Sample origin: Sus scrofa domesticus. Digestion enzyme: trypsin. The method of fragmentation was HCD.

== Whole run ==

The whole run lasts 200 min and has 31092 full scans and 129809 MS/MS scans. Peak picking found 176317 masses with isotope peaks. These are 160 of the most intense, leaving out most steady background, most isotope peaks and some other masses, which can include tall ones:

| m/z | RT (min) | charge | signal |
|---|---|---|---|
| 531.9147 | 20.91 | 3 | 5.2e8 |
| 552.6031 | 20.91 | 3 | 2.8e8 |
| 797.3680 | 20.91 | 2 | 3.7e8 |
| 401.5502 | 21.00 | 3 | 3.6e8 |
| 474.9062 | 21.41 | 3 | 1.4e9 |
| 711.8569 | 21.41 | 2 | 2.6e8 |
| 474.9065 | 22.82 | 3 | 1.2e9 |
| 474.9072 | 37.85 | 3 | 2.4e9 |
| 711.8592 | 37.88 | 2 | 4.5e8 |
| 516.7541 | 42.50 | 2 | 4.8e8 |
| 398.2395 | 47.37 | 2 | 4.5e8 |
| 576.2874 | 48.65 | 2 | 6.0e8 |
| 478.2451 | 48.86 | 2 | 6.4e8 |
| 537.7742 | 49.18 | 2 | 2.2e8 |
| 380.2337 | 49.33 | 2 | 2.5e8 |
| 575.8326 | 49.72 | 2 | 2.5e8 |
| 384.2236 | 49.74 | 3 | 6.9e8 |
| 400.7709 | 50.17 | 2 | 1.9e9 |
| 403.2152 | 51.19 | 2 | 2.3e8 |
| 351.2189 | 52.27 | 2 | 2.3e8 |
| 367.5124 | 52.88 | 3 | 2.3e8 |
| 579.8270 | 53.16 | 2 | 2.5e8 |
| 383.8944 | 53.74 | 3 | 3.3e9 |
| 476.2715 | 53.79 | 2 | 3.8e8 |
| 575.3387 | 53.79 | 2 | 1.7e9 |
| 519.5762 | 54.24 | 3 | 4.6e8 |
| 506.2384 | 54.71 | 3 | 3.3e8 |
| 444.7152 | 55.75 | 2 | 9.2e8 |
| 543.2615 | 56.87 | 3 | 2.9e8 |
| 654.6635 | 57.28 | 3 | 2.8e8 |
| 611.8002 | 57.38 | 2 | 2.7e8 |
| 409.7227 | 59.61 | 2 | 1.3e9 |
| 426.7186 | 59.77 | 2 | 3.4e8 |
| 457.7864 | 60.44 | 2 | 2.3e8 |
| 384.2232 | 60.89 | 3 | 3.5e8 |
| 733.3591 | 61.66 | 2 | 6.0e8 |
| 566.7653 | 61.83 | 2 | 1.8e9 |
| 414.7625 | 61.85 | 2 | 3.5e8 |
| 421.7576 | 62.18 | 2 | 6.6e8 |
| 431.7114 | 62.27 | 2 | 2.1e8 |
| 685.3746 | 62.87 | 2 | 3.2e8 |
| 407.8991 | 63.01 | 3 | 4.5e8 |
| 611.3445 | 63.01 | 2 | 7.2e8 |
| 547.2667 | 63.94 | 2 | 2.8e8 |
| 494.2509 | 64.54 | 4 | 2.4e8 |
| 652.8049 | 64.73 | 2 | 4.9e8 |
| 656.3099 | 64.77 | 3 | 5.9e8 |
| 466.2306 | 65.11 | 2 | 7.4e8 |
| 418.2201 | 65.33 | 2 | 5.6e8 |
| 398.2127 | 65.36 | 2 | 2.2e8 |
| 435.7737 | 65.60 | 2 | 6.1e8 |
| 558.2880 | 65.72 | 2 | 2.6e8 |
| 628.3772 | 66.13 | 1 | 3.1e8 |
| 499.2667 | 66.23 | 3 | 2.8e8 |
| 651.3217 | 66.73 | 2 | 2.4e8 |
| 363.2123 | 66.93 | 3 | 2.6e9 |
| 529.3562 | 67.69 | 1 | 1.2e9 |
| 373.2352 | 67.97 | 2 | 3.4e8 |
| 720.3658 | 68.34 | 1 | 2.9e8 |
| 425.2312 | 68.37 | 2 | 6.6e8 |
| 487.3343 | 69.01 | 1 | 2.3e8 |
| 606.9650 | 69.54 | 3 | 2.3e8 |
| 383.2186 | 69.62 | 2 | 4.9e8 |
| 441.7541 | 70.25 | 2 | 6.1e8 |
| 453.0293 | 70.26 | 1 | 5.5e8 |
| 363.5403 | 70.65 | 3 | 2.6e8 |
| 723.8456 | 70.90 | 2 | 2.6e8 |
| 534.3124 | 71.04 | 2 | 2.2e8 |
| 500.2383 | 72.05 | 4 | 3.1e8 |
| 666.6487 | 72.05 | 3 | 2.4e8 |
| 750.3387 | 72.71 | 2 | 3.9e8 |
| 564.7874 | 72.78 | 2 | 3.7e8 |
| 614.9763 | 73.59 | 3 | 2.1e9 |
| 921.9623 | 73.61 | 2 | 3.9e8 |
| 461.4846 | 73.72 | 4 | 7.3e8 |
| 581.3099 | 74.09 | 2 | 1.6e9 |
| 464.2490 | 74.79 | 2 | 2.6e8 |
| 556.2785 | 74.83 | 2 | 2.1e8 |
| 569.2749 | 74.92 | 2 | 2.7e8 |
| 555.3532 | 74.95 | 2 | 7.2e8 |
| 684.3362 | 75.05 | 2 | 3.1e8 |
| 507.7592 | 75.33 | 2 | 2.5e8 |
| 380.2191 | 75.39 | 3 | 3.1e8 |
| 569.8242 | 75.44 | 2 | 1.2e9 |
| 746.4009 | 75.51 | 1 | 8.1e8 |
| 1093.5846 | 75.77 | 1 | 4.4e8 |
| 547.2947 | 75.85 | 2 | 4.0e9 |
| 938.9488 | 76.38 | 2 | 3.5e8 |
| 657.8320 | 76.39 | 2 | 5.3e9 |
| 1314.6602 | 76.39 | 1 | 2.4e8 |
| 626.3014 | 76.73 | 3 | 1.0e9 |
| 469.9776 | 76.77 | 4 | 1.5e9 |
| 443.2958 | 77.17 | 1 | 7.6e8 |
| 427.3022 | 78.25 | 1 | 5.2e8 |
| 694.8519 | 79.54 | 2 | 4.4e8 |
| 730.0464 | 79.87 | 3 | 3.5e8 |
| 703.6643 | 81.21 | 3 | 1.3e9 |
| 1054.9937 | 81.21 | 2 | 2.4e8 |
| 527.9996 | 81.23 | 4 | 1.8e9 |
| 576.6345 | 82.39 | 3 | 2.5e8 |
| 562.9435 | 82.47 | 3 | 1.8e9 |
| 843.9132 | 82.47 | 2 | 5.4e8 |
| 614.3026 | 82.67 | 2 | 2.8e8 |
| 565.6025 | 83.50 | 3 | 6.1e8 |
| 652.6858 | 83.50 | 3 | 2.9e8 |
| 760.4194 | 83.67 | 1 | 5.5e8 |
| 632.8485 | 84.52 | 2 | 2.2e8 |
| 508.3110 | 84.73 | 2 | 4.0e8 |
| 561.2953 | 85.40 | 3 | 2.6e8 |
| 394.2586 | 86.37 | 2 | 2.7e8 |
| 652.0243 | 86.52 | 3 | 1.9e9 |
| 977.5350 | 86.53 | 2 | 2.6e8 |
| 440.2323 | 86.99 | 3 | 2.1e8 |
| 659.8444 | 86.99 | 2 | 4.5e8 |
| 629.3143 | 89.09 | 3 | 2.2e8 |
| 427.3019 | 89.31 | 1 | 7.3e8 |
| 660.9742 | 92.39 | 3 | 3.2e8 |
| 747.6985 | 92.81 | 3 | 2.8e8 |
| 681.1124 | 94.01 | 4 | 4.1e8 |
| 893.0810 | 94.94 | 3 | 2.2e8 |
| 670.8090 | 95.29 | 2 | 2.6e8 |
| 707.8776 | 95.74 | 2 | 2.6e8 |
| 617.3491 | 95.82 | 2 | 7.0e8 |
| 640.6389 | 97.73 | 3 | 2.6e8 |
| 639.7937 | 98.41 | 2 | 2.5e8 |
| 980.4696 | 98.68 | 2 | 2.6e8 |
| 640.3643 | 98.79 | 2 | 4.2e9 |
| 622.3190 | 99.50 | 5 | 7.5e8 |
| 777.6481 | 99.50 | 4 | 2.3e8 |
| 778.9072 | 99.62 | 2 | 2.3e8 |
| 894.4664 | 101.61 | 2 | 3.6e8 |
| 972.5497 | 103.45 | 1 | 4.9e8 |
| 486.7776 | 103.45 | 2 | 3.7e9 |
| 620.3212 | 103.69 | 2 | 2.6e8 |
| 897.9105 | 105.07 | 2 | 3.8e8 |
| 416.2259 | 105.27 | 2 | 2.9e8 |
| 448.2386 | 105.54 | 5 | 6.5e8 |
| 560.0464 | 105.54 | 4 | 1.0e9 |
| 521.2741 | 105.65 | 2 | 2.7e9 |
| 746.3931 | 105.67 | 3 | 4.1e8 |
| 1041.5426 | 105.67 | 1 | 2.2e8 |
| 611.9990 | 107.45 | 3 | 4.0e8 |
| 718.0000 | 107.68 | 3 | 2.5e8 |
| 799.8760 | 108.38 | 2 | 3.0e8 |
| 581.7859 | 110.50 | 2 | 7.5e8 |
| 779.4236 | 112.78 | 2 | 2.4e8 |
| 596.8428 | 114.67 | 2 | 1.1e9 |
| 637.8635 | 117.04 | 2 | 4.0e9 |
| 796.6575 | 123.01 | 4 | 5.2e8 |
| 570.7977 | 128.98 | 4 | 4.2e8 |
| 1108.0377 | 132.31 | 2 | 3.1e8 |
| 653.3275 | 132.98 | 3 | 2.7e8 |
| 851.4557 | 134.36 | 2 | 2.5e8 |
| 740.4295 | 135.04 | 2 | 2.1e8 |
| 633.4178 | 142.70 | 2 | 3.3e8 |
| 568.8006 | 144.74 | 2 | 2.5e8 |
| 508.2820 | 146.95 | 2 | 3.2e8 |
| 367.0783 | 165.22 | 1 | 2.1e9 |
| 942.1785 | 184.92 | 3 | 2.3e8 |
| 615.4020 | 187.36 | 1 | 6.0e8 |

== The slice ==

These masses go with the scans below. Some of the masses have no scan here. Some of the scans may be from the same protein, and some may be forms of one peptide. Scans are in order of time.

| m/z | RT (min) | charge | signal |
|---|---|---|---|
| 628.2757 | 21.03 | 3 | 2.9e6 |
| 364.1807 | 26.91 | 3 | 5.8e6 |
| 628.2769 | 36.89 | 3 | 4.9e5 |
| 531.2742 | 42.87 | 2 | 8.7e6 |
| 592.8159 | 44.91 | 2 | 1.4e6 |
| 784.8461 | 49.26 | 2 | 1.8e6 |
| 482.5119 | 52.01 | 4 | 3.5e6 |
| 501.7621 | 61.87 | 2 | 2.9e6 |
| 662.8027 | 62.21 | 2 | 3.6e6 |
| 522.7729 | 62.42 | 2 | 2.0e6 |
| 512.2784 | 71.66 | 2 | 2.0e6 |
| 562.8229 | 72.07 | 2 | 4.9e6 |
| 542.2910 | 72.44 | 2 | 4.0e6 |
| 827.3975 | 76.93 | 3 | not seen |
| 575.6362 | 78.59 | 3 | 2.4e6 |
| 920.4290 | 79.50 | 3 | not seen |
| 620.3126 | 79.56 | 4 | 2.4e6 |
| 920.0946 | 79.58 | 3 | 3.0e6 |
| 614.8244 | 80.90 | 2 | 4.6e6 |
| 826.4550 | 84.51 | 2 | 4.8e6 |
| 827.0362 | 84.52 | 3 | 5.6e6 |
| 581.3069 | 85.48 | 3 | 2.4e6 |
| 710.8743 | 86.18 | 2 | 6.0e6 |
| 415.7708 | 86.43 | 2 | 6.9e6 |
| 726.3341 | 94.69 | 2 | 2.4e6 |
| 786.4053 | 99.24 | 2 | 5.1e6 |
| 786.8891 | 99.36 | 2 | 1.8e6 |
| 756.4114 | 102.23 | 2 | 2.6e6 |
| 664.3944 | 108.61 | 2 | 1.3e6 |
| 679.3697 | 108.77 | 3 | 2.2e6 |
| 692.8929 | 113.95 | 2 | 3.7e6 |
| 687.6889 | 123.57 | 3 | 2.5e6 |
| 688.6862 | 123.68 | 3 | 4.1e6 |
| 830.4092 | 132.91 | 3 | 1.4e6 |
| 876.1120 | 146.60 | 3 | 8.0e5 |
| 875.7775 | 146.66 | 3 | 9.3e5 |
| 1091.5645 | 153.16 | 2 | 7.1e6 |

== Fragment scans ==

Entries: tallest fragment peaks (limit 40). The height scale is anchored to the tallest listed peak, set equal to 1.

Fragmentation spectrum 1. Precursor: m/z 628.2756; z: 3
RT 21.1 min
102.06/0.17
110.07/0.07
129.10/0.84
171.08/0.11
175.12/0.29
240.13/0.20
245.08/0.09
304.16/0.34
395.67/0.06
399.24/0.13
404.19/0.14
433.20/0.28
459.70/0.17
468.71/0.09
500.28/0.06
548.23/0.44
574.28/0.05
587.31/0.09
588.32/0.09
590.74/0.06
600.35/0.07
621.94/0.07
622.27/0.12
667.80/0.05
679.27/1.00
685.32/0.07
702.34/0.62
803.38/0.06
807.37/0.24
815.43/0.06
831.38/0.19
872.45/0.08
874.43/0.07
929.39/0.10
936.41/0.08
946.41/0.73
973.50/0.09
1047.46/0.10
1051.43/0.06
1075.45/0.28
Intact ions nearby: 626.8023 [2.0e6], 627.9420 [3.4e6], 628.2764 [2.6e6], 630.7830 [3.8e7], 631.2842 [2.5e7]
Labelled peaks: 175.12 y1, 304.16 y2, 433.20 y3, 548.23 y4, 679.27 y5, 807.37 y6, 404.19 y6^2, 936.41 y7, 468.71 y7^2, 1051.43 y8, 590.74 y9^2, 399.24 b3, 500.28 b4, 587.31 b5, 702.34 b6, 831.38 b7, 946.41 b8, 1075.45 b9, 667.80 b11^2, 395.67 y6-NH3^2, 459.70 y7-H2O^2, 685.32 b6-NH3, 929.39 b8-NH3, 803.38 a7, 1047.46 a9, 621.94 precursor-H2O^3, 622.27 precursor-NH3^3, 245.08 internal-DE, 102.06 imm(E), 588.32 b5 iso1
Proposed sequence: RLETSDEDEKMDEER with an M+1 precursor
Estimated probability: 0.99
Protein: Utrophin (A0A4X1VQ13)

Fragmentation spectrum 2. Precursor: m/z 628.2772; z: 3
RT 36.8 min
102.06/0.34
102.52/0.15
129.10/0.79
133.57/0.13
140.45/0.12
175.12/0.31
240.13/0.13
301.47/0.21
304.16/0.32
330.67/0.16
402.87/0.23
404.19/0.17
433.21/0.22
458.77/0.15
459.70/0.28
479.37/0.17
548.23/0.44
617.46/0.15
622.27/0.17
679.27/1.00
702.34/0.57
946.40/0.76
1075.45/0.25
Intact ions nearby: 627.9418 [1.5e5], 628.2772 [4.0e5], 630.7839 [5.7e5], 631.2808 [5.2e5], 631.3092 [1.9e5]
Labelled peaks: 175.12 y1, 304.16 y2, 433.21 y3, 548.23 y4, 679.27 y5, 404.19 y6^2, 702.34 b6, 946.40 b8, 1075.45 b9, 459.70 y7-H2O^2, 622.27 precursor-NH3^3, 102.06 imm(E)
Proposed sequence: RLETSDEDEKMDEER with an M+1 precursor
Estimated probability: 0.99
Protein: Utrophin (A0A4X1VQ13)

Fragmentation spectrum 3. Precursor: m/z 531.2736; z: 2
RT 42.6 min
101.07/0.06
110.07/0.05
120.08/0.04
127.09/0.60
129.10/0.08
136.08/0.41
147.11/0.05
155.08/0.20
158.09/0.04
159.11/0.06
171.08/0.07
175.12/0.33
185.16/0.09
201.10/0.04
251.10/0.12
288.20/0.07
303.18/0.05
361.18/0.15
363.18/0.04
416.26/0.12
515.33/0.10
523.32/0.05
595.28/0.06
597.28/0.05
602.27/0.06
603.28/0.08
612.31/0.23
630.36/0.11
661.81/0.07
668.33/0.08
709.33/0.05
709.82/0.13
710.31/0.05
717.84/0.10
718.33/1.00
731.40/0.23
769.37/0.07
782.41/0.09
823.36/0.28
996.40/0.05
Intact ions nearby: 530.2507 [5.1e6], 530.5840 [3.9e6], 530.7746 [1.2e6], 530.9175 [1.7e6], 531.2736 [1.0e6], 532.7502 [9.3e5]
Labelled peaks: 175.12 y1, 303.18 y2, 416.26 y3, 515.33 y4, 630.36 y5, 731.40 y6, 158.09 y1-NH3, 101.07 imm(Q)
Proposed sequence: GGSQTDVLQR with an M+1 precursor
Estimated probability: 0.99
Protein: Utrophin (A0A4X1VQ13)

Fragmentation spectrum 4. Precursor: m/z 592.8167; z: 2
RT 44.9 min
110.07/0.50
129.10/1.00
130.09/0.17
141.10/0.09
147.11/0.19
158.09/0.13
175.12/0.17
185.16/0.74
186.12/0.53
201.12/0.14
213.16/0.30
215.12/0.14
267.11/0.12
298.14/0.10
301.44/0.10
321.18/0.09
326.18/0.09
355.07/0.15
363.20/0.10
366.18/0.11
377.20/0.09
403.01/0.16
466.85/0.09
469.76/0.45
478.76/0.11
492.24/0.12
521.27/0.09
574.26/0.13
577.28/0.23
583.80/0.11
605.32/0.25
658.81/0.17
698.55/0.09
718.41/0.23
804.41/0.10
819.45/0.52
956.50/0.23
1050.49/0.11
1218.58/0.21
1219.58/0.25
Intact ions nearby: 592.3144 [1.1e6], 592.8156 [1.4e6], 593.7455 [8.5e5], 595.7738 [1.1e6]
Labelled peaks: 175.12 y1, 363.20 y3, 492.24 y4, 605.32 y5, 718.41 y6, 819.45 y7, 478.76 y8^2, 366.18 b3, 158.09 y1-NH3, 469.76 y8-H2O^2, 201.12 a2, 110.07 imm(H)
Proposed sequence: VEHTLLETSR
Estimated probability: 0.99
Protein: KN motif and ankyrin repeat domains 3 (KANK3, A0A8D0UDB7)

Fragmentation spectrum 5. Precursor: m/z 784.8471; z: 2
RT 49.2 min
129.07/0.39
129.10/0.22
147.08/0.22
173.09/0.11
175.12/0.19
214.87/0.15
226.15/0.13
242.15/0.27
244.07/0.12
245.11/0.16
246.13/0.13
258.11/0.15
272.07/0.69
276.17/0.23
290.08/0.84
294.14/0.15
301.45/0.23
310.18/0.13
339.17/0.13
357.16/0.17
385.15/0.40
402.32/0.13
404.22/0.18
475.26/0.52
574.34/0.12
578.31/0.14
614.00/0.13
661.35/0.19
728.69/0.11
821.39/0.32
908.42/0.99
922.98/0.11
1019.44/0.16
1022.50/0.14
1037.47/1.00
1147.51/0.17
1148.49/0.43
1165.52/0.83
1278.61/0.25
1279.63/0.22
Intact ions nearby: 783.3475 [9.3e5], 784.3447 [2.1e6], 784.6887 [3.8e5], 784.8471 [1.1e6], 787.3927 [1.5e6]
Labelled peaks: 175.12 y1, 276.17 y2, 404.22 y3, 475.26 y4, 661.35 y6, 821.39 y7, 908.42 y8, 1037.47 y9, 1165.52 y10, 1278.61 y11, 290.08 b2, 1147.51 y10-H2O, 1148.49 y10-NH3, 272.07 b2-H2O, 385.15 b3-H2O, 242.15 internal-IQ, 258.11 internal-QE
Proposed sequence: EC(cam)IQESC(cam)SVAQTR with an M+1 precursor
Estimated probability: 0.99
Protein: Utrophin (A0A4X1VQ13)

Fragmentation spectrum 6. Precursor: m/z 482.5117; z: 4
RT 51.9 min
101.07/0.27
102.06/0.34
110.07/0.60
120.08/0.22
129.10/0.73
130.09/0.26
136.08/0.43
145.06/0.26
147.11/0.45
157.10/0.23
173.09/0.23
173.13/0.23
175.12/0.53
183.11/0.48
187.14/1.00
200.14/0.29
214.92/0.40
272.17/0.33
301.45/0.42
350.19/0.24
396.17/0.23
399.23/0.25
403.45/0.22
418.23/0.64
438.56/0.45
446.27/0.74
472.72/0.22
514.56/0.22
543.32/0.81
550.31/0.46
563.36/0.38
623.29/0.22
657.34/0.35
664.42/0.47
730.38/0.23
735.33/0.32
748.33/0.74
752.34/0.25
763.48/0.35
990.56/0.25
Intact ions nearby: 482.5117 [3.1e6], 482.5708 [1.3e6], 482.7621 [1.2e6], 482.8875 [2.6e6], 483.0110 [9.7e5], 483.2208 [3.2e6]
Labelled peaks: 175.12 y1, 446.27 y4, 543.32 y5, 272.17 y5^2, 399.23 b3, 990.56 b9, 657.34 b12^2, 438.56 b12^3, 101.07 imm(Q), 102.06 imm(E), 110.07 imm(H)
Proposed sequence: RLELAQAHAHEGAPSLAR
Estimated probability: 0.90
Protein: KN motif and ankyrin repeat domains 3 (KANK3, A0A8D0UDB7)

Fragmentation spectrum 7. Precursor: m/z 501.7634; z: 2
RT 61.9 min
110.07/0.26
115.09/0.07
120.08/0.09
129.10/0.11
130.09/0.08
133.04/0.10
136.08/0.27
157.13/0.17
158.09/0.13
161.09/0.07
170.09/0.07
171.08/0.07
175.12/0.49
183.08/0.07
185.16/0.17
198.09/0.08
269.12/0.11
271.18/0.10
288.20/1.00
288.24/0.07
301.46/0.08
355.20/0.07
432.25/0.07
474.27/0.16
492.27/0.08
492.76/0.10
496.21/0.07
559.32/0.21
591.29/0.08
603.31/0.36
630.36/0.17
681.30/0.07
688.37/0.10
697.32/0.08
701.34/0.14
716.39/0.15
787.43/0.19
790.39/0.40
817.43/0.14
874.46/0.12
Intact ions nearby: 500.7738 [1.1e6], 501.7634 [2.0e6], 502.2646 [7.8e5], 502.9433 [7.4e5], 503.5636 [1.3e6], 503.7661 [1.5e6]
Labelled peaks: 175.12 y1, 288.20 y2, 474.27 y4, 603.31 y5, 716.39 y6, 787.43 y7, 874.46 y8, 158.09 y1-NH3, 271.18 y2-NH3, 198.09 b2-H2O, 269.12 b3-H2O, 697.32 b7-H2O, 492.76 precursor-H2O^2
Proposed sequence: QSALEADLR
Estimated probability: 0.99
Protein: Utrophin (A0A4X1VQ13)

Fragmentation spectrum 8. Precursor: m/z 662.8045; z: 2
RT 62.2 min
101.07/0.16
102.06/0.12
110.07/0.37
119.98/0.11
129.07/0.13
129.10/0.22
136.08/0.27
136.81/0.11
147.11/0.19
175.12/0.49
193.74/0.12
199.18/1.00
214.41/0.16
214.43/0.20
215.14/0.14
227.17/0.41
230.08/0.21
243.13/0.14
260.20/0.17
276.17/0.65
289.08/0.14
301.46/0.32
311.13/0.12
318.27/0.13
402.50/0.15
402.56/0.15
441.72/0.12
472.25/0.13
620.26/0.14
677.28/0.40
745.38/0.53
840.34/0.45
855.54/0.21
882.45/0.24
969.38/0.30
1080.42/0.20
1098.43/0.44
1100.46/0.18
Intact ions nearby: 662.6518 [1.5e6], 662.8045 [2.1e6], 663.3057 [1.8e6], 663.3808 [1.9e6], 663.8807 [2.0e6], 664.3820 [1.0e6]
Labelled peaks: 175.12 y1, 276.17 y2, 620.26 y5, 677.28 y6, 840.34 y7, 969.38 y8, 1098.43 y9, 227.17 b2, 1080.42 y9-H2O, 199.18 a2, 215.14 internal-LE-CO, 230.08 internal-ND, 243.13 internal-LE, 102.06 imm(E), 136.08 imm(Y)
Proposed sequence: LLEEYGNDDTR
Estimated probability: 0.99
Protein: Utrophin (A0A4X1VQ13)

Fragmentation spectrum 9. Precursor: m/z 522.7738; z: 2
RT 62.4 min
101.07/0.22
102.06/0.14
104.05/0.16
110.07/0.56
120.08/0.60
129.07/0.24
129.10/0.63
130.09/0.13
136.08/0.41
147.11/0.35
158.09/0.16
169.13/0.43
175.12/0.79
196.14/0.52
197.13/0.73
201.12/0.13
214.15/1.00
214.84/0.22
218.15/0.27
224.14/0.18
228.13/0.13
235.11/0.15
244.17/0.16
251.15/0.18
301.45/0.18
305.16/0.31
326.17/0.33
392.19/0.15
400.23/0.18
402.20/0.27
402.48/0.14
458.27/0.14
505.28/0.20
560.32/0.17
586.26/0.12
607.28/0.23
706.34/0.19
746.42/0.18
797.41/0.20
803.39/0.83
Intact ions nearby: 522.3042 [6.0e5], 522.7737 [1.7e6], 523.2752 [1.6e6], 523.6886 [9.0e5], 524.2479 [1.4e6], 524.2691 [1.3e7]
Labelled peaks: 147.11 y1, 218.15 y2, 607.28 y5, 706.34 y6, 803.39 y7, 402.20 y7^2, 129.10 y1-H2O, 130.09 y1-NH3, 201.12 y2-NH3, 224.14 b2-H2O, 101.07 a1, 214.15 a2, 326.17 internal-PVE, 102.06 imm(E), 104.05 imm(M)
Proposed sequence: QIPVEMEAK
Estimated probability: 0.99
Protein: Utrophin (A0A4X1VQ13)

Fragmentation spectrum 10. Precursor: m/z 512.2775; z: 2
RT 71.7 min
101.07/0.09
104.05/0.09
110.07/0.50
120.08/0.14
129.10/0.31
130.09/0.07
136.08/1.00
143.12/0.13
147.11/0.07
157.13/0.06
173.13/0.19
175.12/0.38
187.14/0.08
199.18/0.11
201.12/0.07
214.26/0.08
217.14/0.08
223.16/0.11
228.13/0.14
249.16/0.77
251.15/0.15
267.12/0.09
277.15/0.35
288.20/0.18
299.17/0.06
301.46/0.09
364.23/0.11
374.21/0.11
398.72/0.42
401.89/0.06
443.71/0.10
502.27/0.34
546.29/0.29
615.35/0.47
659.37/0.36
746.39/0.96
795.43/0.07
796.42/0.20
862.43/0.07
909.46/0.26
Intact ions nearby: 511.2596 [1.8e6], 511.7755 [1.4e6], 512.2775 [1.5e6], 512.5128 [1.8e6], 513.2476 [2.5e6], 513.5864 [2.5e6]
Labelled peaks: 175.12 y1, 374.21 y3, 502.27 y4, 615.35 y5, 746.39 y6, 909.46 y7, 277.15 b2, 249.16 a2, 101.07 imm(Q), 104.05 imm(M), 136.08 imm(Y)
Proposed sequence: LYMLQQAR with an M+1 precursor
Estimated probability: 0.99
Protein: Utrophin (A0A4X1VQ13)

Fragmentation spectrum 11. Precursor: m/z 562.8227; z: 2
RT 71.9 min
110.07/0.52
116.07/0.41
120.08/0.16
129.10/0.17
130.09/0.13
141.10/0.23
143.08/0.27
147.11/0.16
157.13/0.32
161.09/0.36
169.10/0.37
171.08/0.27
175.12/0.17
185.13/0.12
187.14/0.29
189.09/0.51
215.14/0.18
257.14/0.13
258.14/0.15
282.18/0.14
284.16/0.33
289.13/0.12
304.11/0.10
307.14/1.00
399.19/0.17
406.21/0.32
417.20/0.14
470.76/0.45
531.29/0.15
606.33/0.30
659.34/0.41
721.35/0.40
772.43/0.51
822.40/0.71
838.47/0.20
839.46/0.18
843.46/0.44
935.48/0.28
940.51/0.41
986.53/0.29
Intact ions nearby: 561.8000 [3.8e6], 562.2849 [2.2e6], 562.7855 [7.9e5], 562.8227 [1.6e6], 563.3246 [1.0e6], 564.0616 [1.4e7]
Labelled peaks: 175.12 y1, 531.29 y4, 659.34 y5, 772.43 y6, 843.46 y7, 940.51 y8, 470.76 y8^2, 185.13 b2, 282.18 b3, 157.13 a2
Proposed sequence: ALPALQEQVR
Estimated probability: 0.99
Protein: KN motif and ankyrin repeat domains 3 (KANK3, A0A8D0UDB7)
Probable co-eluting peptide: STLTDSLVC(cam)K [z=2] - 147.11 y1, 189.09 b2, 307.14 y2, 406.21 y3, 606.33 y5, 721.35 y6, 822.40 y7, 935.48 y8

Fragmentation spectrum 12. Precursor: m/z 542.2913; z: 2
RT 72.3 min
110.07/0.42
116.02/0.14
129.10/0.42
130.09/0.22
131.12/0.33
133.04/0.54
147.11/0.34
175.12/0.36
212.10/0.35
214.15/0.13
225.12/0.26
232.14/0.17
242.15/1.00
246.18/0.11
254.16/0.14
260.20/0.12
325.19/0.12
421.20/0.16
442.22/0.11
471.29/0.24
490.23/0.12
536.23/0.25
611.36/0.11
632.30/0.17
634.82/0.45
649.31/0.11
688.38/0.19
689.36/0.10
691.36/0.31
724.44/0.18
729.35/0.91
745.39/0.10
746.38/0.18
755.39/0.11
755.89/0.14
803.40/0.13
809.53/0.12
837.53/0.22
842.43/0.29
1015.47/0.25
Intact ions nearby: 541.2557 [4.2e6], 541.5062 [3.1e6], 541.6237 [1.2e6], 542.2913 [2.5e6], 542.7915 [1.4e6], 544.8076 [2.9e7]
Labelled peaks: 175.12 y1, 232.14 y2, 632.30 y6, 729.35 y7, 842.43 y8, 242.15 b2, 225.12 b2-NH3, 214.15 a2
Proposed sequence: LQLPTSPDGR
Estimated probability: 0.99
Protein: Utrophin (A0A4X1VQ13)
Probable co-eluting peptide: KYEDIC(cam)PSTHNMDVPNIK [z=4] - 147.11 y1, 260.20 y2, 421.20 b3, 471.29 y4, 536.23 b4, 649.31 b5

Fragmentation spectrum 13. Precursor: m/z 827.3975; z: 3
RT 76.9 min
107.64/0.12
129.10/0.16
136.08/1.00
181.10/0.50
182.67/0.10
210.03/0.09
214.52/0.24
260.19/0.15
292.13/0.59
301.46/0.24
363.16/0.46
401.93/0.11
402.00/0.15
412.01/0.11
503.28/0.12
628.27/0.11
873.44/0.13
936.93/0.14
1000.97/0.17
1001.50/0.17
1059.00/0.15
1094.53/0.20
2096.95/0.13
Labelled peaks: 260.19 y2, 503.28 y4, 1001.50 y8, 1059.00 y17^2, 1094.53 y18^2, 292.13 b2, 363.16 b3, 129.10 y1-H2O, 936.93 y15-NH3^2, 1000.97 y16-NH3^2, 136.08 imm(Y)
Proposed sequence: YQAVQQDLEEHHQQLENELK with an M+1 precursor
Estimated probability: 0.60
Protein: Utrophin (A0A4X1VQ13), if the peptide is right

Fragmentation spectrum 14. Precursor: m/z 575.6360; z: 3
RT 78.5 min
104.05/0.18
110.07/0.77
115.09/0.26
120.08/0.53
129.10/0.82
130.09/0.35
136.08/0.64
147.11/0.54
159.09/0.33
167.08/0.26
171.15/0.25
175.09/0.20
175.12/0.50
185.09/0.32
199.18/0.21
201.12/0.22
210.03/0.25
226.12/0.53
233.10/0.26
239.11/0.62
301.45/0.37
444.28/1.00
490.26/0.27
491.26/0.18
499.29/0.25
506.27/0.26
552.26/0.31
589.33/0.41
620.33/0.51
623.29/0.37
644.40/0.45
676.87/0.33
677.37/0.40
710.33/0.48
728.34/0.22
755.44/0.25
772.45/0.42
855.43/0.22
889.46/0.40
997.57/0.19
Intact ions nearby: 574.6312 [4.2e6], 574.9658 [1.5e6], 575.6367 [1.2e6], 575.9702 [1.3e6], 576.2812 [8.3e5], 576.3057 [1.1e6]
Labelled peaks: 147.11 y1, 444.28 y4, 644.40 y6, 772.45 y7, 997.57 y9, 499.29 y9^2, 239.11 b2, 129.10 y1-H2O, 130.09 y1-NH3, 755.44 y7-NH3, 552.26 b5-H2O, 623.29 b6-H2O, 710.33 b7-H2O, 167.08 internal-SP-H2O, 185.09 internal-SP, 201.12 internal-SL, 226.12 internal-PQ, 110.07 imm(H), 120.08 imm(F)
Proposed sequence: HTPFSASPQQSLPSLK
Estimated probability: 0.90
Protein: Utrophin (A0A4X1VQ13)

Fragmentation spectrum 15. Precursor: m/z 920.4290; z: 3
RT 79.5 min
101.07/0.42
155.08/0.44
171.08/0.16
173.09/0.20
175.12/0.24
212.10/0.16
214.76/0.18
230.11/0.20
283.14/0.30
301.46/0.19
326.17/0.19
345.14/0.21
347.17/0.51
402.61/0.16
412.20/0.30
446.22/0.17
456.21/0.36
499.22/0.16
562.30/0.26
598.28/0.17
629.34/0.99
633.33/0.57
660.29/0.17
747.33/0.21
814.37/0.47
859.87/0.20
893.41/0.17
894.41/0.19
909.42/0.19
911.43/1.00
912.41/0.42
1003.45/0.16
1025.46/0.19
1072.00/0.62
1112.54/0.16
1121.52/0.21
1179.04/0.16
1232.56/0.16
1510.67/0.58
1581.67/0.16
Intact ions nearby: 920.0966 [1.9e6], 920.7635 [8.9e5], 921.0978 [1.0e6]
Labelled peaks: 175.12 y1, 347.17 y3, 660.29 y6, 814.37 y8, 911.43 y9, 456.21 y9^2, 1025.46 y10, 1510.67 y14, 1581.67 y15, 859.87 y16^2, 909.42 y17^2, 1072.00 y20^2, 1121.52 y21^2, 1179.04 y22^2, 173.09 b2, 893.41 y9-H2O, 894.41 y9-NH3, 747.33 y14-NH3^2, 1112.54 y21-H2O^2, 155.08 b2-H2O, 283.14 b3-H2O, 499.22 b5-H2O, 598.28 b6-H2O, 212.10 internal-NP, 230.11 internal-TQ, 326.17 internal-PVE, 345.14 internal-QTD, 633.33 internal-PVEVHA, 101.07 imm(Q)
Proposed sequence: ATQTDVPVEVHAPMQENPPGPTDGDR with an M+1 precursor
Estimated probability: 0.99
Protein: KN motif and ankyrin repeat domains 3 (KANK3, A0A8D0UDB7)

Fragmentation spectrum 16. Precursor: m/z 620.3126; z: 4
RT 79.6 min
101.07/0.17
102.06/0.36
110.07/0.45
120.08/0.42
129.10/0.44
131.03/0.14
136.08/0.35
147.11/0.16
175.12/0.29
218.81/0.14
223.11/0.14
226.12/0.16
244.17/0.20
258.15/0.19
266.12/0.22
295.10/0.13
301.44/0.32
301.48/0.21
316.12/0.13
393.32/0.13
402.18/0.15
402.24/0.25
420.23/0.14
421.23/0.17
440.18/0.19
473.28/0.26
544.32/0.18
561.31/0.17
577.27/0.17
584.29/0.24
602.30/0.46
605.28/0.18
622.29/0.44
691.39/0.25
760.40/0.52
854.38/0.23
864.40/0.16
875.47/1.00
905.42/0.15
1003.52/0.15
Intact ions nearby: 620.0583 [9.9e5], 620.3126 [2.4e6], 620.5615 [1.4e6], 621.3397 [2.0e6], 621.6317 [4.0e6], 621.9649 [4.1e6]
Labelled peaks: 175.12 y1, 402.24 y3, 473.28 y4, 544.32 y5, 691.39 y6, 875.47 y8, 1003.52 y9, 622.29 b5, 760.40 y7-H2O, 226.12 internal-QP, 258.15 internal-GIS, 266.12 internal-HQ, 440.18 internal-SSHQ, 101.07 imm(Q), 102.06 imm(E), 110.07 imm(H), 120.08 imm(F)
Proposed sequence: VHQQELEEGISSHQPSFAALNR with an M+1 precursor
Estimated probability: 0.90
Protein: Utrophin (A0A4X1VQ13)

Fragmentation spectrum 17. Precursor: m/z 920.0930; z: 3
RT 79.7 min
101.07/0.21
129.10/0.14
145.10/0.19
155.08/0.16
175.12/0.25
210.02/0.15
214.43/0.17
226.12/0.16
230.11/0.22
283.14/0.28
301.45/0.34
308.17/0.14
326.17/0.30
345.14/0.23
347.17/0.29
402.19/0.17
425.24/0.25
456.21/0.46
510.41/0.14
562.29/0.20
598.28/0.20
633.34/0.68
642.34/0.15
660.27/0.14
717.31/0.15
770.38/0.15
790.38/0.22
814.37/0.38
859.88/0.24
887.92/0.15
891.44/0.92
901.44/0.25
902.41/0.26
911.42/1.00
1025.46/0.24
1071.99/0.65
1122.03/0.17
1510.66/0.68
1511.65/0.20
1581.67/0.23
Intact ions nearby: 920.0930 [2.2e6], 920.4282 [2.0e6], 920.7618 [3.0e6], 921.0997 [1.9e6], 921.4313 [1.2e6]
Labelled peaks: 175.12 y1, 347.17 y3, 717.31 y7, 814.37 y8, 911.42 y9, 456.21 y9^2, 1025.46 y10, 1510.66 y14, 1581.67 y15, 859.88 y16^2, 1071.99 y20^2, 155.08 b2-H2O, 283.14 b3-H2O, 598.28 b6-H2O, 145.10 a2, 230.11 internal-TQ, 308.17 internal-VHA, 326.17 internal-PVE, 345.14 internal-QTD, 425.24 internal-VPVE, 633.34 internal-PVEVHA, 101.07 imm(Q)
Proposed sequence: ATQTDVPVEVHAPMQENPPGPTDGDR
Estimated probability: 0.90
Protein: KN motif and ankyrin repeat domains 3 (KANK3, A0A8D0UDB7)

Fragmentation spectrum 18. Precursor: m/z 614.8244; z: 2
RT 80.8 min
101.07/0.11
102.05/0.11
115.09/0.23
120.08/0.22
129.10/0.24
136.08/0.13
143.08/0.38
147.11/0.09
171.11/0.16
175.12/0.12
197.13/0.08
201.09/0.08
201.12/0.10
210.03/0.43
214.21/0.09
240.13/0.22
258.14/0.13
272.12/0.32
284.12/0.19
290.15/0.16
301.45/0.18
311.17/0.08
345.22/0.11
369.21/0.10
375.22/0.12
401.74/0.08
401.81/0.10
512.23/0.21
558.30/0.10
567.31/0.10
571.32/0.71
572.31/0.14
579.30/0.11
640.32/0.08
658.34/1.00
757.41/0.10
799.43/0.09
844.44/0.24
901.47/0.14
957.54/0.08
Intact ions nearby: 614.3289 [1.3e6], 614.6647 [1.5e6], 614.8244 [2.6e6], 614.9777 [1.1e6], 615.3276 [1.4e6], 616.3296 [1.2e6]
Labelled peaks: 147.11 y1, 375.22 y3, 658.34 y6, 757.41 y7, 844.44 y8, 957.54 y9, 579.30 y11^2, 143.08 b2, 272.12 b3, 129.10 y1-H2O, 115.09 a2, 197.13 internal-VP, 201.09 internal-AE, 201.12 internal-IS, 284.12 internal-PAD, 512.23 internal-PADLD, 102.05 imm(E)
Proposed sequence: AAEISVPADLDK
Estimated probability: 0.99
Protein: Utrophin (A0A4X1VQ13)

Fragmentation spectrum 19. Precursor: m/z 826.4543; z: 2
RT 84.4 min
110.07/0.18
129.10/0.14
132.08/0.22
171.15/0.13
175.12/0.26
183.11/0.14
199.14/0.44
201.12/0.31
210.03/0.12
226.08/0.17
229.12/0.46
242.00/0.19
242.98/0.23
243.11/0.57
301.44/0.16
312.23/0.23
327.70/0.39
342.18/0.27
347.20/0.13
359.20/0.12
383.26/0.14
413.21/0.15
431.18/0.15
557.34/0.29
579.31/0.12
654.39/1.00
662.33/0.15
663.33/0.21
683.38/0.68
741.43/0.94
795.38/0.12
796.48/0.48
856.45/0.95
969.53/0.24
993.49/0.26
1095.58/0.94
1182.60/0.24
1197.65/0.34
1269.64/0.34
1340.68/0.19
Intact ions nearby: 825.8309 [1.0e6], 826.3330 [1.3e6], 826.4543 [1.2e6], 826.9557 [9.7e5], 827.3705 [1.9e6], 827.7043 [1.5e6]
Labelled peaks: 175.12 y1, 359.20 y3, 683.38 y6, 796.48 y7, 1095.58 y10, 1182.60 y11, 1269.64 y12, 1340.68 y13, 199.14 b2, 312.23 b3, 383.26 b4, 557.34 b6, 654.39 b7, 741.43 b8, 856.45 b9, 969.53 b10, 342.18 y3-NH3, 662.33 y13-NH3^2, 171.15 a2, 201.12 internal-DI-CO, 229.12 internal-DI
Proposed sequence: VVLASSPSDIPVQSPR
Estimated probability: 0.99
Protein: Utrophin (A0A4X1VQ13)

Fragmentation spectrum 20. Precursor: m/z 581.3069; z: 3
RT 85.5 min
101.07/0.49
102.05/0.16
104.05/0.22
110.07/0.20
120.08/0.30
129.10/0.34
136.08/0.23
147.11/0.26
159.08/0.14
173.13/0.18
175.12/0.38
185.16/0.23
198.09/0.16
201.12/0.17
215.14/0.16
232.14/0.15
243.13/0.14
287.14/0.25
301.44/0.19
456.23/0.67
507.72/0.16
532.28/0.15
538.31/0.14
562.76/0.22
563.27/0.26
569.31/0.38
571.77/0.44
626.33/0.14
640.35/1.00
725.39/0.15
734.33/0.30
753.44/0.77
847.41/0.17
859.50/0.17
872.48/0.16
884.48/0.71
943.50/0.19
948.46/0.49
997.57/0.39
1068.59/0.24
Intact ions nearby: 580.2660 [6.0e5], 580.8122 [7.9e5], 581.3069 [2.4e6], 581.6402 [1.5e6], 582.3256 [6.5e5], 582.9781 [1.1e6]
Labelled peaks: 175.12 y1, 232.14 y2, 456.23 y4, 569.31 y5, 640.35 y6, 753.44 y7, 884.48 y8, 1068.59 y10, 159.08 b2, 287.14 b3, 173.13 internal-IS-CO, 201.12 internal-IS, 101.07 imm(Q), 104.05 imm(M), 110.07 imm(H)
Proposed sequence: ASQTGQTALMLAISHGR
Estimated probability: 0.99
Protein: KN motif and ankyrin repeat domains 3 (KANK3, A0A8D0UDB7)

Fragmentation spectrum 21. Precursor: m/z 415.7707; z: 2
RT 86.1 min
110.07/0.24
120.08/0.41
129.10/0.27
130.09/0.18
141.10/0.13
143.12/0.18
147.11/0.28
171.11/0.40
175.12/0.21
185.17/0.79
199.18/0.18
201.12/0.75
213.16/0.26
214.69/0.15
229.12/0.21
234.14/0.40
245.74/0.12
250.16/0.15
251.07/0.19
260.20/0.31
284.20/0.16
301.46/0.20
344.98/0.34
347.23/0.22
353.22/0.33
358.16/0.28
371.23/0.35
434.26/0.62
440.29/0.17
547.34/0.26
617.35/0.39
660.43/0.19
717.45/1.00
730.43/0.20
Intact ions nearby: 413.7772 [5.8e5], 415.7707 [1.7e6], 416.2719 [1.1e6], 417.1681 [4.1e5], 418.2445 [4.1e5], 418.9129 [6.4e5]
Labelled peaks: 147.11 y1, 234.14 y2, 347.23 y3, 434.26 y4, 547.34 y5, 660.43 y6, 717.45 y7, 171.11 b2, 284.20 b3, 129.10 y1-H2O, 130.09 y1-NH3, 143.12 a2, 371.23 internal-GLIS
Proposed sequence: IGLISLSK
Estimated probability: 0.99
Protein: Utrophin (A0A4X1VQ13)

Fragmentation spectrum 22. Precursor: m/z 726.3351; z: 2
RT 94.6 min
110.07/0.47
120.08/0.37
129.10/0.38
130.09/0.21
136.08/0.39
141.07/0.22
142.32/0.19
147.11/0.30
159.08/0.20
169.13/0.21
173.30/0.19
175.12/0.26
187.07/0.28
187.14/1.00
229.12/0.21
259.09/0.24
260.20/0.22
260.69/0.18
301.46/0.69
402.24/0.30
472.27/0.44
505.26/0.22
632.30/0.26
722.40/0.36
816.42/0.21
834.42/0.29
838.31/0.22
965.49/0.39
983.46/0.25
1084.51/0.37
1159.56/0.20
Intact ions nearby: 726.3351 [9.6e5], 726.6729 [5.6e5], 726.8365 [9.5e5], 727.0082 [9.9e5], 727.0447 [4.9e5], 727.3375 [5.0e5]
Labelled peaks: 147.11 y1, 260.20 y2, 722.40 y6, 965.49 y8, 187.07 b2, 129.10 y1-H2O, 130.09 y1-NH3, 834.42 y7-NH3, 159.08 a2, 120.08 imm(F)
Proposed sequence: ADDGQNEFSDIIK
Estimated probability: 0.90
Protein: Utrophin (A0A4X1VQ13)

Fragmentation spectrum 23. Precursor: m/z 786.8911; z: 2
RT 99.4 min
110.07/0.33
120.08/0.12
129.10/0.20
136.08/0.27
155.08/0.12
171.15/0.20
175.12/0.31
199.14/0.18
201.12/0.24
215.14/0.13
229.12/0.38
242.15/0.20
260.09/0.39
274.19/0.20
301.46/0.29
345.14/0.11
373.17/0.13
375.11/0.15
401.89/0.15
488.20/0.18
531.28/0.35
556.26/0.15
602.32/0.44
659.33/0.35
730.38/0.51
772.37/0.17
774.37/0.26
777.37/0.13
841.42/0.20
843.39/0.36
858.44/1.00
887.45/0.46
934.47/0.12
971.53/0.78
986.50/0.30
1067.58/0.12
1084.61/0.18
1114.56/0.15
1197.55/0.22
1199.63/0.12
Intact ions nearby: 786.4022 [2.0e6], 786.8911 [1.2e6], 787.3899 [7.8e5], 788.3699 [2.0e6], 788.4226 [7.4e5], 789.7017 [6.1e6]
Labelled peaks: 175.12 y1, 531.28 y4, 659.33 y6, 774.37 y7, 887.45 y8, 986.50 y9, 1114.56 y10, 345.14 b4, 242.15 internal-GAL
Proposed sequence: SEGALQVLDGAPQMR with an M+1 precursor
Estimated probability: 0.90
Protein: KN motif and ankyrin repeat domains 3 (KANK3, A0A8D0UDB7)

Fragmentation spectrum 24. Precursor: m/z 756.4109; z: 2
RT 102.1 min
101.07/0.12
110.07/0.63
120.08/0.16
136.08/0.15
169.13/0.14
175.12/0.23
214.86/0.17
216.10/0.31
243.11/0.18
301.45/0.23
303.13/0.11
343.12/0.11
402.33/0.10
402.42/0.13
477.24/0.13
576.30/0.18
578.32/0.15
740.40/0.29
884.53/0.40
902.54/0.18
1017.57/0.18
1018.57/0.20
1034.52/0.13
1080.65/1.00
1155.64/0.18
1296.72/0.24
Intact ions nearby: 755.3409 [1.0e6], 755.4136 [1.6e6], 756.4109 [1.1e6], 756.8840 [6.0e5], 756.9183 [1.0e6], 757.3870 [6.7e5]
Labelled peaks: 175.12 y1, 884.53 y9, 1080.65 y11, 1296.72 y13, 216.10 b2, 303.13 b3, 101.07 imm(Q)
Proposed sequence: SQSEPVAQVLGAVAR
Estimated probability: 0.90
Protein: KN motif and ankyrin repeat domains 3 (KANK3, A0A8D0UDB7)

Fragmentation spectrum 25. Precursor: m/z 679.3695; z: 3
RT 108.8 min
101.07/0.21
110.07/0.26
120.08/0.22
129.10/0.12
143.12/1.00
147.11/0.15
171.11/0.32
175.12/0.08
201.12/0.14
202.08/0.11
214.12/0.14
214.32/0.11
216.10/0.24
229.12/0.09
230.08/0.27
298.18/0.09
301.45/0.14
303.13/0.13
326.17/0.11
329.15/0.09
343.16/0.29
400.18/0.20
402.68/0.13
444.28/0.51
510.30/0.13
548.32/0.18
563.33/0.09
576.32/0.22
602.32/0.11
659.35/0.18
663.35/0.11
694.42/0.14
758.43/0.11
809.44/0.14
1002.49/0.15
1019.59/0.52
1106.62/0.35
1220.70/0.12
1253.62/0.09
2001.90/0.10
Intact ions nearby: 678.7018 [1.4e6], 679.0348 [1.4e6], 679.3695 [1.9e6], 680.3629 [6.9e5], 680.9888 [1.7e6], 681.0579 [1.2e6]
Labelled peaks: 147.11 y1, 444.28 y4, 694.42 y6, 809.44 y7, 1019.59 y9, 510.30 y9^2, 1106.62 y10, 171.11 b2, 400.18 b4, 129.10 y1-H2O, 563.33 y5-H2O, 143.12 a2, 201.12 internal-LS, 202.08 internal-ND-CO, 214.12 internal-VN, 216.10 internal-SQ, 229.12 internal-DL, 230.08 internal-ND, 298.18 internal-LSP, 303.13 internal-SSQ, 326.17 internal-PLD, 329.15 internal-VND, 343.16 internal-NDL, 576.32 internal-PLDLH, 101.07 imm(Q), 110.07 imm(H)
Proposed sequence: AVNDLSSQLSPLDLHPSLK with an M+2 precursor
Estimated probability: 0.90
Protein: Utrophin (A0A4X1VQ13)

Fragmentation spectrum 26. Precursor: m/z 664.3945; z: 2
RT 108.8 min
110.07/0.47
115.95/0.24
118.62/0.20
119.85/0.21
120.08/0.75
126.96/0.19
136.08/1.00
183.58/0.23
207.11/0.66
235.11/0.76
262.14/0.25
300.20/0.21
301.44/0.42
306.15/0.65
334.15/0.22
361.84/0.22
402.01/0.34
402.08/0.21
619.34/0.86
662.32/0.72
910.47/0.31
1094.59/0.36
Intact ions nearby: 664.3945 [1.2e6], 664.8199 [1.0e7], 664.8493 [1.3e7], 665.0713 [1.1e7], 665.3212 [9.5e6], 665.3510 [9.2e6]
Labelled peaks: none
Proposed sequence: unknown

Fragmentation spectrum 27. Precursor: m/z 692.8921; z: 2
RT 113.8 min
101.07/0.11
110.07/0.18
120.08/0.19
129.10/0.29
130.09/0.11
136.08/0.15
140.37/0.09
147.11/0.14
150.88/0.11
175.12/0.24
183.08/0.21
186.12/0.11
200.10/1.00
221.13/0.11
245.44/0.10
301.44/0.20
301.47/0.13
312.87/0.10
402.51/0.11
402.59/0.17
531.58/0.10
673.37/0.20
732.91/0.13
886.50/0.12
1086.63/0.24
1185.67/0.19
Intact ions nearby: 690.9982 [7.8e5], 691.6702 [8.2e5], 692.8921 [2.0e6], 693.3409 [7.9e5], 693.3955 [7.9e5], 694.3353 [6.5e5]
Labelled peaks: 147.11 y1, 886.50 y8, 1185.67 y11, 200.10 b2, 129.10 y1-H2O, 130.09 y1-NH3, 183.08 b2-NH3, 101.07 imm(Q)
Proposed sequence: AQVSLNVLNDLAK
Estimated probability: 0.90
Protein: Utrophin (A0A4X1VQ13)

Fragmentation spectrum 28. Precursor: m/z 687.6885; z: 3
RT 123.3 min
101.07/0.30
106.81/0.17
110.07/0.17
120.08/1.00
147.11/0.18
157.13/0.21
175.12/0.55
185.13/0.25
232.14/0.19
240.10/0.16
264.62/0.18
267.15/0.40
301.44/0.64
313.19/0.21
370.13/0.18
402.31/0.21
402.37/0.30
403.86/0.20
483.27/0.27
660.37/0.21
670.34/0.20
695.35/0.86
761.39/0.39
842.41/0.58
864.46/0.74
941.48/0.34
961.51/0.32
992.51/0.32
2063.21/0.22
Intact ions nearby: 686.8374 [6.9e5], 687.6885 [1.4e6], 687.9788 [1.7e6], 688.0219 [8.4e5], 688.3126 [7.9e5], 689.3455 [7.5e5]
Labelled peaks: 175.12 y1, 232.14 y2, 660.37 y6, 864.46 y8, 992.51 y9, 483.27 b5, 695.35 b7, 842.41 b8, 941.48 b9, 101.07 imm(Q), 120.08 imm(F)
Proposed sequence: ARPSAPDFVQQGFESLVGR
Estimated probability: 0.99
Protein: Utrophin (A0A4X1VQ13)

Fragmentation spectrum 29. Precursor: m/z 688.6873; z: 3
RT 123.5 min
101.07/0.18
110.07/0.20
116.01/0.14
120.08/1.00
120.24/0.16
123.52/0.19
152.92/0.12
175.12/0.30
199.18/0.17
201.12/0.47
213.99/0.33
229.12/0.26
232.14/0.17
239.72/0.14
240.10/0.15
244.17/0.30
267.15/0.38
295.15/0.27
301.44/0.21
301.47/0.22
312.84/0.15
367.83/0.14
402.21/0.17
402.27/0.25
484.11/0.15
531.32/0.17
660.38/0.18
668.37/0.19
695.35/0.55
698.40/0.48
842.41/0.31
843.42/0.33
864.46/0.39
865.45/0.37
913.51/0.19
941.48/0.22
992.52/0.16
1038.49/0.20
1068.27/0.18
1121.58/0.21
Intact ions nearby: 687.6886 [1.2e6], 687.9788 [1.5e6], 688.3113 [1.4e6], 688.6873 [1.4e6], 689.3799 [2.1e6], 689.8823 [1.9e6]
Labelled peaks: 175.12 y1, 232.14 y2, 531.32 y5, 660.38 y6, 864.46 y8, 992.52 y9, 695.35 b7, 842.41 b8, 941.48 b9, 101.07 imm(Q), 120.08 imm(F), 843.42 b8 iso1
Proposed sequence: ARPSAPDFVQQGFESLVGR with an M+3 precursor
Estimated probability: 0.55
Other possibilities: ARPSAPDFVQ(deam)QGFESLVGR with an M+2 precursor 0.40
Protein: Utrophin (A0A4X1VQ13)

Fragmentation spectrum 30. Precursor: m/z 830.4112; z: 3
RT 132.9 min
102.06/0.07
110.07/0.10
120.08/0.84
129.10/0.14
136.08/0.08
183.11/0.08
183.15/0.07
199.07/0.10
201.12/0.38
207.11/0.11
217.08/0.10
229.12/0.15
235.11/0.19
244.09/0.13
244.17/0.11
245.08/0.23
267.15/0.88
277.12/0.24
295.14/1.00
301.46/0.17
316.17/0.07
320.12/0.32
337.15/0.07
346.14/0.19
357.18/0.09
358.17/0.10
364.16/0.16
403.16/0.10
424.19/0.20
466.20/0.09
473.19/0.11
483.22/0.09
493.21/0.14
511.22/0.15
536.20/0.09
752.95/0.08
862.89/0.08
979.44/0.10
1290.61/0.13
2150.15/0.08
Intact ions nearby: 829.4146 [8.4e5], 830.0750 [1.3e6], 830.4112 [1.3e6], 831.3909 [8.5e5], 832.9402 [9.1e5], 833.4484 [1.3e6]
Labelled peaks: 979.44 y8, 1290.61 y11, 229.12 b2, 473.19 b4, 129.10 y1-H2O, 201.12 a2
Proposed sequence: DLDEILENQKPTLC(cam)ELAEETK with an M+1 precursor
Estimated probability: 0.60
Protein: Utrophin (A0A4X1VQ13), if the peptide is right

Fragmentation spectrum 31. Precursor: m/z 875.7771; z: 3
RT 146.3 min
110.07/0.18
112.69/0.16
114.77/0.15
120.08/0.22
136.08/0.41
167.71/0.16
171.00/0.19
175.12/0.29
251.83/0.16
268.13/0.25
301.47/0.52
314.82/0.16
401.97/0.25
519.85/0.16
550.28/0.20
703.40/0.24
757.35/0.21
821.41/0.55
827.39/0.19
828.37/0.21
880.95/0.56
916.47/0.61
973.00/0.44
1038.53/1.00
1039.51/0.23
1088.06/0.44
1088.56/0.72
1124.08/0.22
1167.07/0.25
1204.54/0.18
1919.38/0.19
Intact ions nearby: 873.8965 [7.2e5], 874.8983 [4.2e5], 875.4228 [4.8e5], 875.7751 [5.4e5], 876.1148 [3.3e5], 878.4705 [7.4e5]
Labelled peaks: 175.12 y1, 703.40 y6, 880.95 y16^2, 916.47 y17^2, 973.00 y18^2, 1038.53 y19^2, 1088.06 y20^2, 136.08 imm(Y), 1088.56 y20^2 iso1
Proposed sequence: AGYSAVMLAALTSVGREEDMAVVQR with an M+1 precursor
Estimated probability: 0.90
Protein: KN motif and ankyrin repeat domains 3 (KANK3, A0A8D0UDB7)

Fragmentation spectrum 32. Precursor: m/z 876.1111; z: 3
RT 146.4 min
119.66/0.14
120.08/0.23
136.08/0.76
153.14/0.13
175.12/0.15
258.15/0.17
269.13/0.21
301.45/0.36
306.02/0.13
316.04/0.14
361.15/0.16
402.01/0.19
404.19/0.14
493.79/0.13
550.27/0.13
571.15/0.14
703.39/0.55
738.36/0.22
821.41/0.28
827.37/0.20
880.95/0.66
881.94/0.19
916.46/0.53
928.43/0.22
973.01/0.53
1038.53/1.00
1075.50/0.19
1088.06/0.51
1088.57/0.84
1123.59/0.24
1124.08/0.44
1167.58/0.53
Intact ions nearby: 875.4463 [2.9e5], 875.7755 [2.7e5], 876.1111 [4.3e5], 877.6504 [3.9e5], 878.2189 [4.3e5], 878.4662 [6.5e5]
Labelled peaks: 175.12 y1, 703.39 y6, 738.36 y13^2, 880.95 y16^2, 916.46 y17^2, 973.01 y18^2, 1038.53 y19^2, 1088.06 y20^2, 1123.59 y21^2, 361.15 b4-H2O, 258.15 internal-SAV, 136.08 imm(Y), 1088.57 y20^2 iso1
Proposed sequence: AGYSAVMLAALTSVGREEDMAVVQR with an M+2 precursor
Estimated probability: 0.90
Protein: KN motif and ankyrin repeat domains 3 (KANK3, A0A8D0UDB7)

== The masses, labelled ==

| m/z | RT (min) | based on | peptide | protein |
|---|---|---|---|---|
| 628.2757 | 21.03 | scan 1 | RLETSDEDEKMDEER with an M+1 precursor | Utrophin (A0A4X1VQ13) |
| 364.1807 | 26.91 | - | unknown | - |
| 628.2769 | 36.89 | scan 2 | RLETSDEDEKMDEER with an M+1 precursor | Utrophin (A0A4X1VQ13) |
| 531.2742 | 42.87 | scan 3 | GGSQTDVLQR with an M+1 precursor | Utrophin (A0A4X1VQ13) |
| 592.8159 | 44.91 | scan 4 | VEHTLLETSR | KANK3 |
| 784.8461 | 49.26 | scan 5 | EC(cam)IQESC(cam)SVAQTR with an M+1 precursor | Utrophin (A0A4X1VQ13) |
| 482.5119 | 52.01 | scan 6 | RLELAQAHAHEGAPSLAR | KANK3 |
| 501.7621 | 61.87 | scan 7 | QSALEADLR | Utrophin (A0A4X1VQ13) |
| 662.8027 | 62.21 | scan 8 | LLEEYGNDDTR | Utrophin (A0A4X1VQ13) |
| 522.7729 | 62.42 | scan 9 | QIPVEMEAK | Utrophin (A0A4X1VQ13) |
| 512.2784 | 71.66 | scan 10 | LYMLQQAR with an M+1 precursor | Utrophin (A0A4X1VQ13) |
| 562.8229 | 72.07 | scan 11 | ALPALQEQVR | KANK3 |
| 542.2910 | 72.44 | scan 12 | LQLPTSPDGR | Utrophin (A0A4X1VQ13) |
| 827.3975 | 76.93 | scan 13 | YQAVQQDLEEHHQQLENELK with an M+1 precursor (uncertain) | Utrophin (A0A4X1VQ13), if the peptide is right |
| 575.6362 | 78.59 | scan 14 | HTPFSASPQQSLPSLK | Utrophin (A0A4X1VQ13) |
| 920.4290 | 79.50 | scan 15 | ATQTDVPVEVHAPMQENPPGPTDGDR with an M+1 precursor | KANK3 |
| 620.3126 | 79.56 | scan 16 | VHQQELEEGISSHQPSFAALNR with an M+1 precursor | Utrophin (A0A4X1VQ13) |
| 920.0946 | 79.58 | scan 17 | ATQTDVPVEVHAPMQENPPGPTDGDR | KANK3 |
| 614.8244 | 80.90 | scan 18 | AAEISVPADLDK | Utrophin (A0A4X1VQ13) |
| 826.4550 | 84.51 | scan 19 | VVLASSPSDIPVQSPR | Utrophin (A0A4X1VQ13) |
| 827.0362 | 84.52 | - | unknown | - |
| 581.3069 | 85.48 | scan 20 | ASQTGQTALMLAISHGR | KANK3 |
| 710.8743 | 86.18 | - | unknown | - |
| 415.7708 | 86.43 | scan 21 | IGLISLSK | Utrophin (A0A4X1VQ13) |
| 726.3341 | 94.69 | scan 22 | ADDGQNEFSDIIK | Utrophin (A0A4X1VQ13) |
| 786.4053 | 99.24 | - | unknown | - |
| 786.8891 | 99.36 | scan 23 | SEGALQVLDGAPQMR with an M+1 precursor | KANK3 |
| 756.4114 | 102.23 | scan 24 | SQSEPVAQVLGAVAR | KANK3 |
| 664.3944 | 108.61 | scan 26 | unknown | - |
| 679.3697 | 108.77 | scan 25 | AVNDLSSQLSPLDLHPSLK with an M+2 precursor | Utrophin (A0A4X1VQ13) |
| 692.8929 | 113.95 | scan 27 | AQVSLNVLNDLAK | Utrophin (A0A4X1VQ13) |
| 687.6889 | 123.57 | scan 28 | ARPSAPDFVQQGFESLVGR | Utrophin (A0A4X1VQ13) |
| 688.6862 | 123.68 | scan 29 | ARPSAPDFVQQGFESLVGR with an M+3 precursor (uncertain) | Utrophin (A0A4X1VQ13) |
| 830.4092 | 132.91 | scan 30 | DLDEILENQKPTLC(cam)ELAEETK with an M+1 precursor (uncertain) | Utrophin (A0A4X1VQ13), if the peptide is right |
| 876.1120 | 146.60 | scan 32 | AGYSAVMLAALTSVGREEDMAVVQR with an M+2 precursor | KANK3 |
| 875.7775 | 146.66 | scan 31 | AGYSAVMLAALTSVGREEDMAVVQR with an M+1 precursor | KANK3 |
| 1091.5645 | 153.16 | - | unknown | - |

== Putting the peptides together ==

- Scans 1, 2, 3, 5, 7, 8, 9, 10, 12, 14, 16, 18, 19, 21, 22, 25, 27, 28 and 29: 17 peptides of Utrophin (A0A4X1VQ13). These scans cover residues 11-23, 681-689, 823-838, 867-885, 930-942, 1400-1409, 1413-1422, 1793-1807, 2017-2038, 2185-2197, 2207-2234, 2360-2367, 2402-2412, 2436-2444, 2752-2770 and 2958-2965 of its 3451 residues. Scans 13 and 30 may belong here too.
- Scans 4, 6, 11, 15, 17, 20, 23, 24, 31 and 32: 8 peptides of KN motif and ankyrin repeat domains 3 (KANK3, A0A8D0UDB7). These scans cover residues 163-190, 241-250, 315-329, 443-468, 620-634, 684-708 and 719-735 of its 843 residues.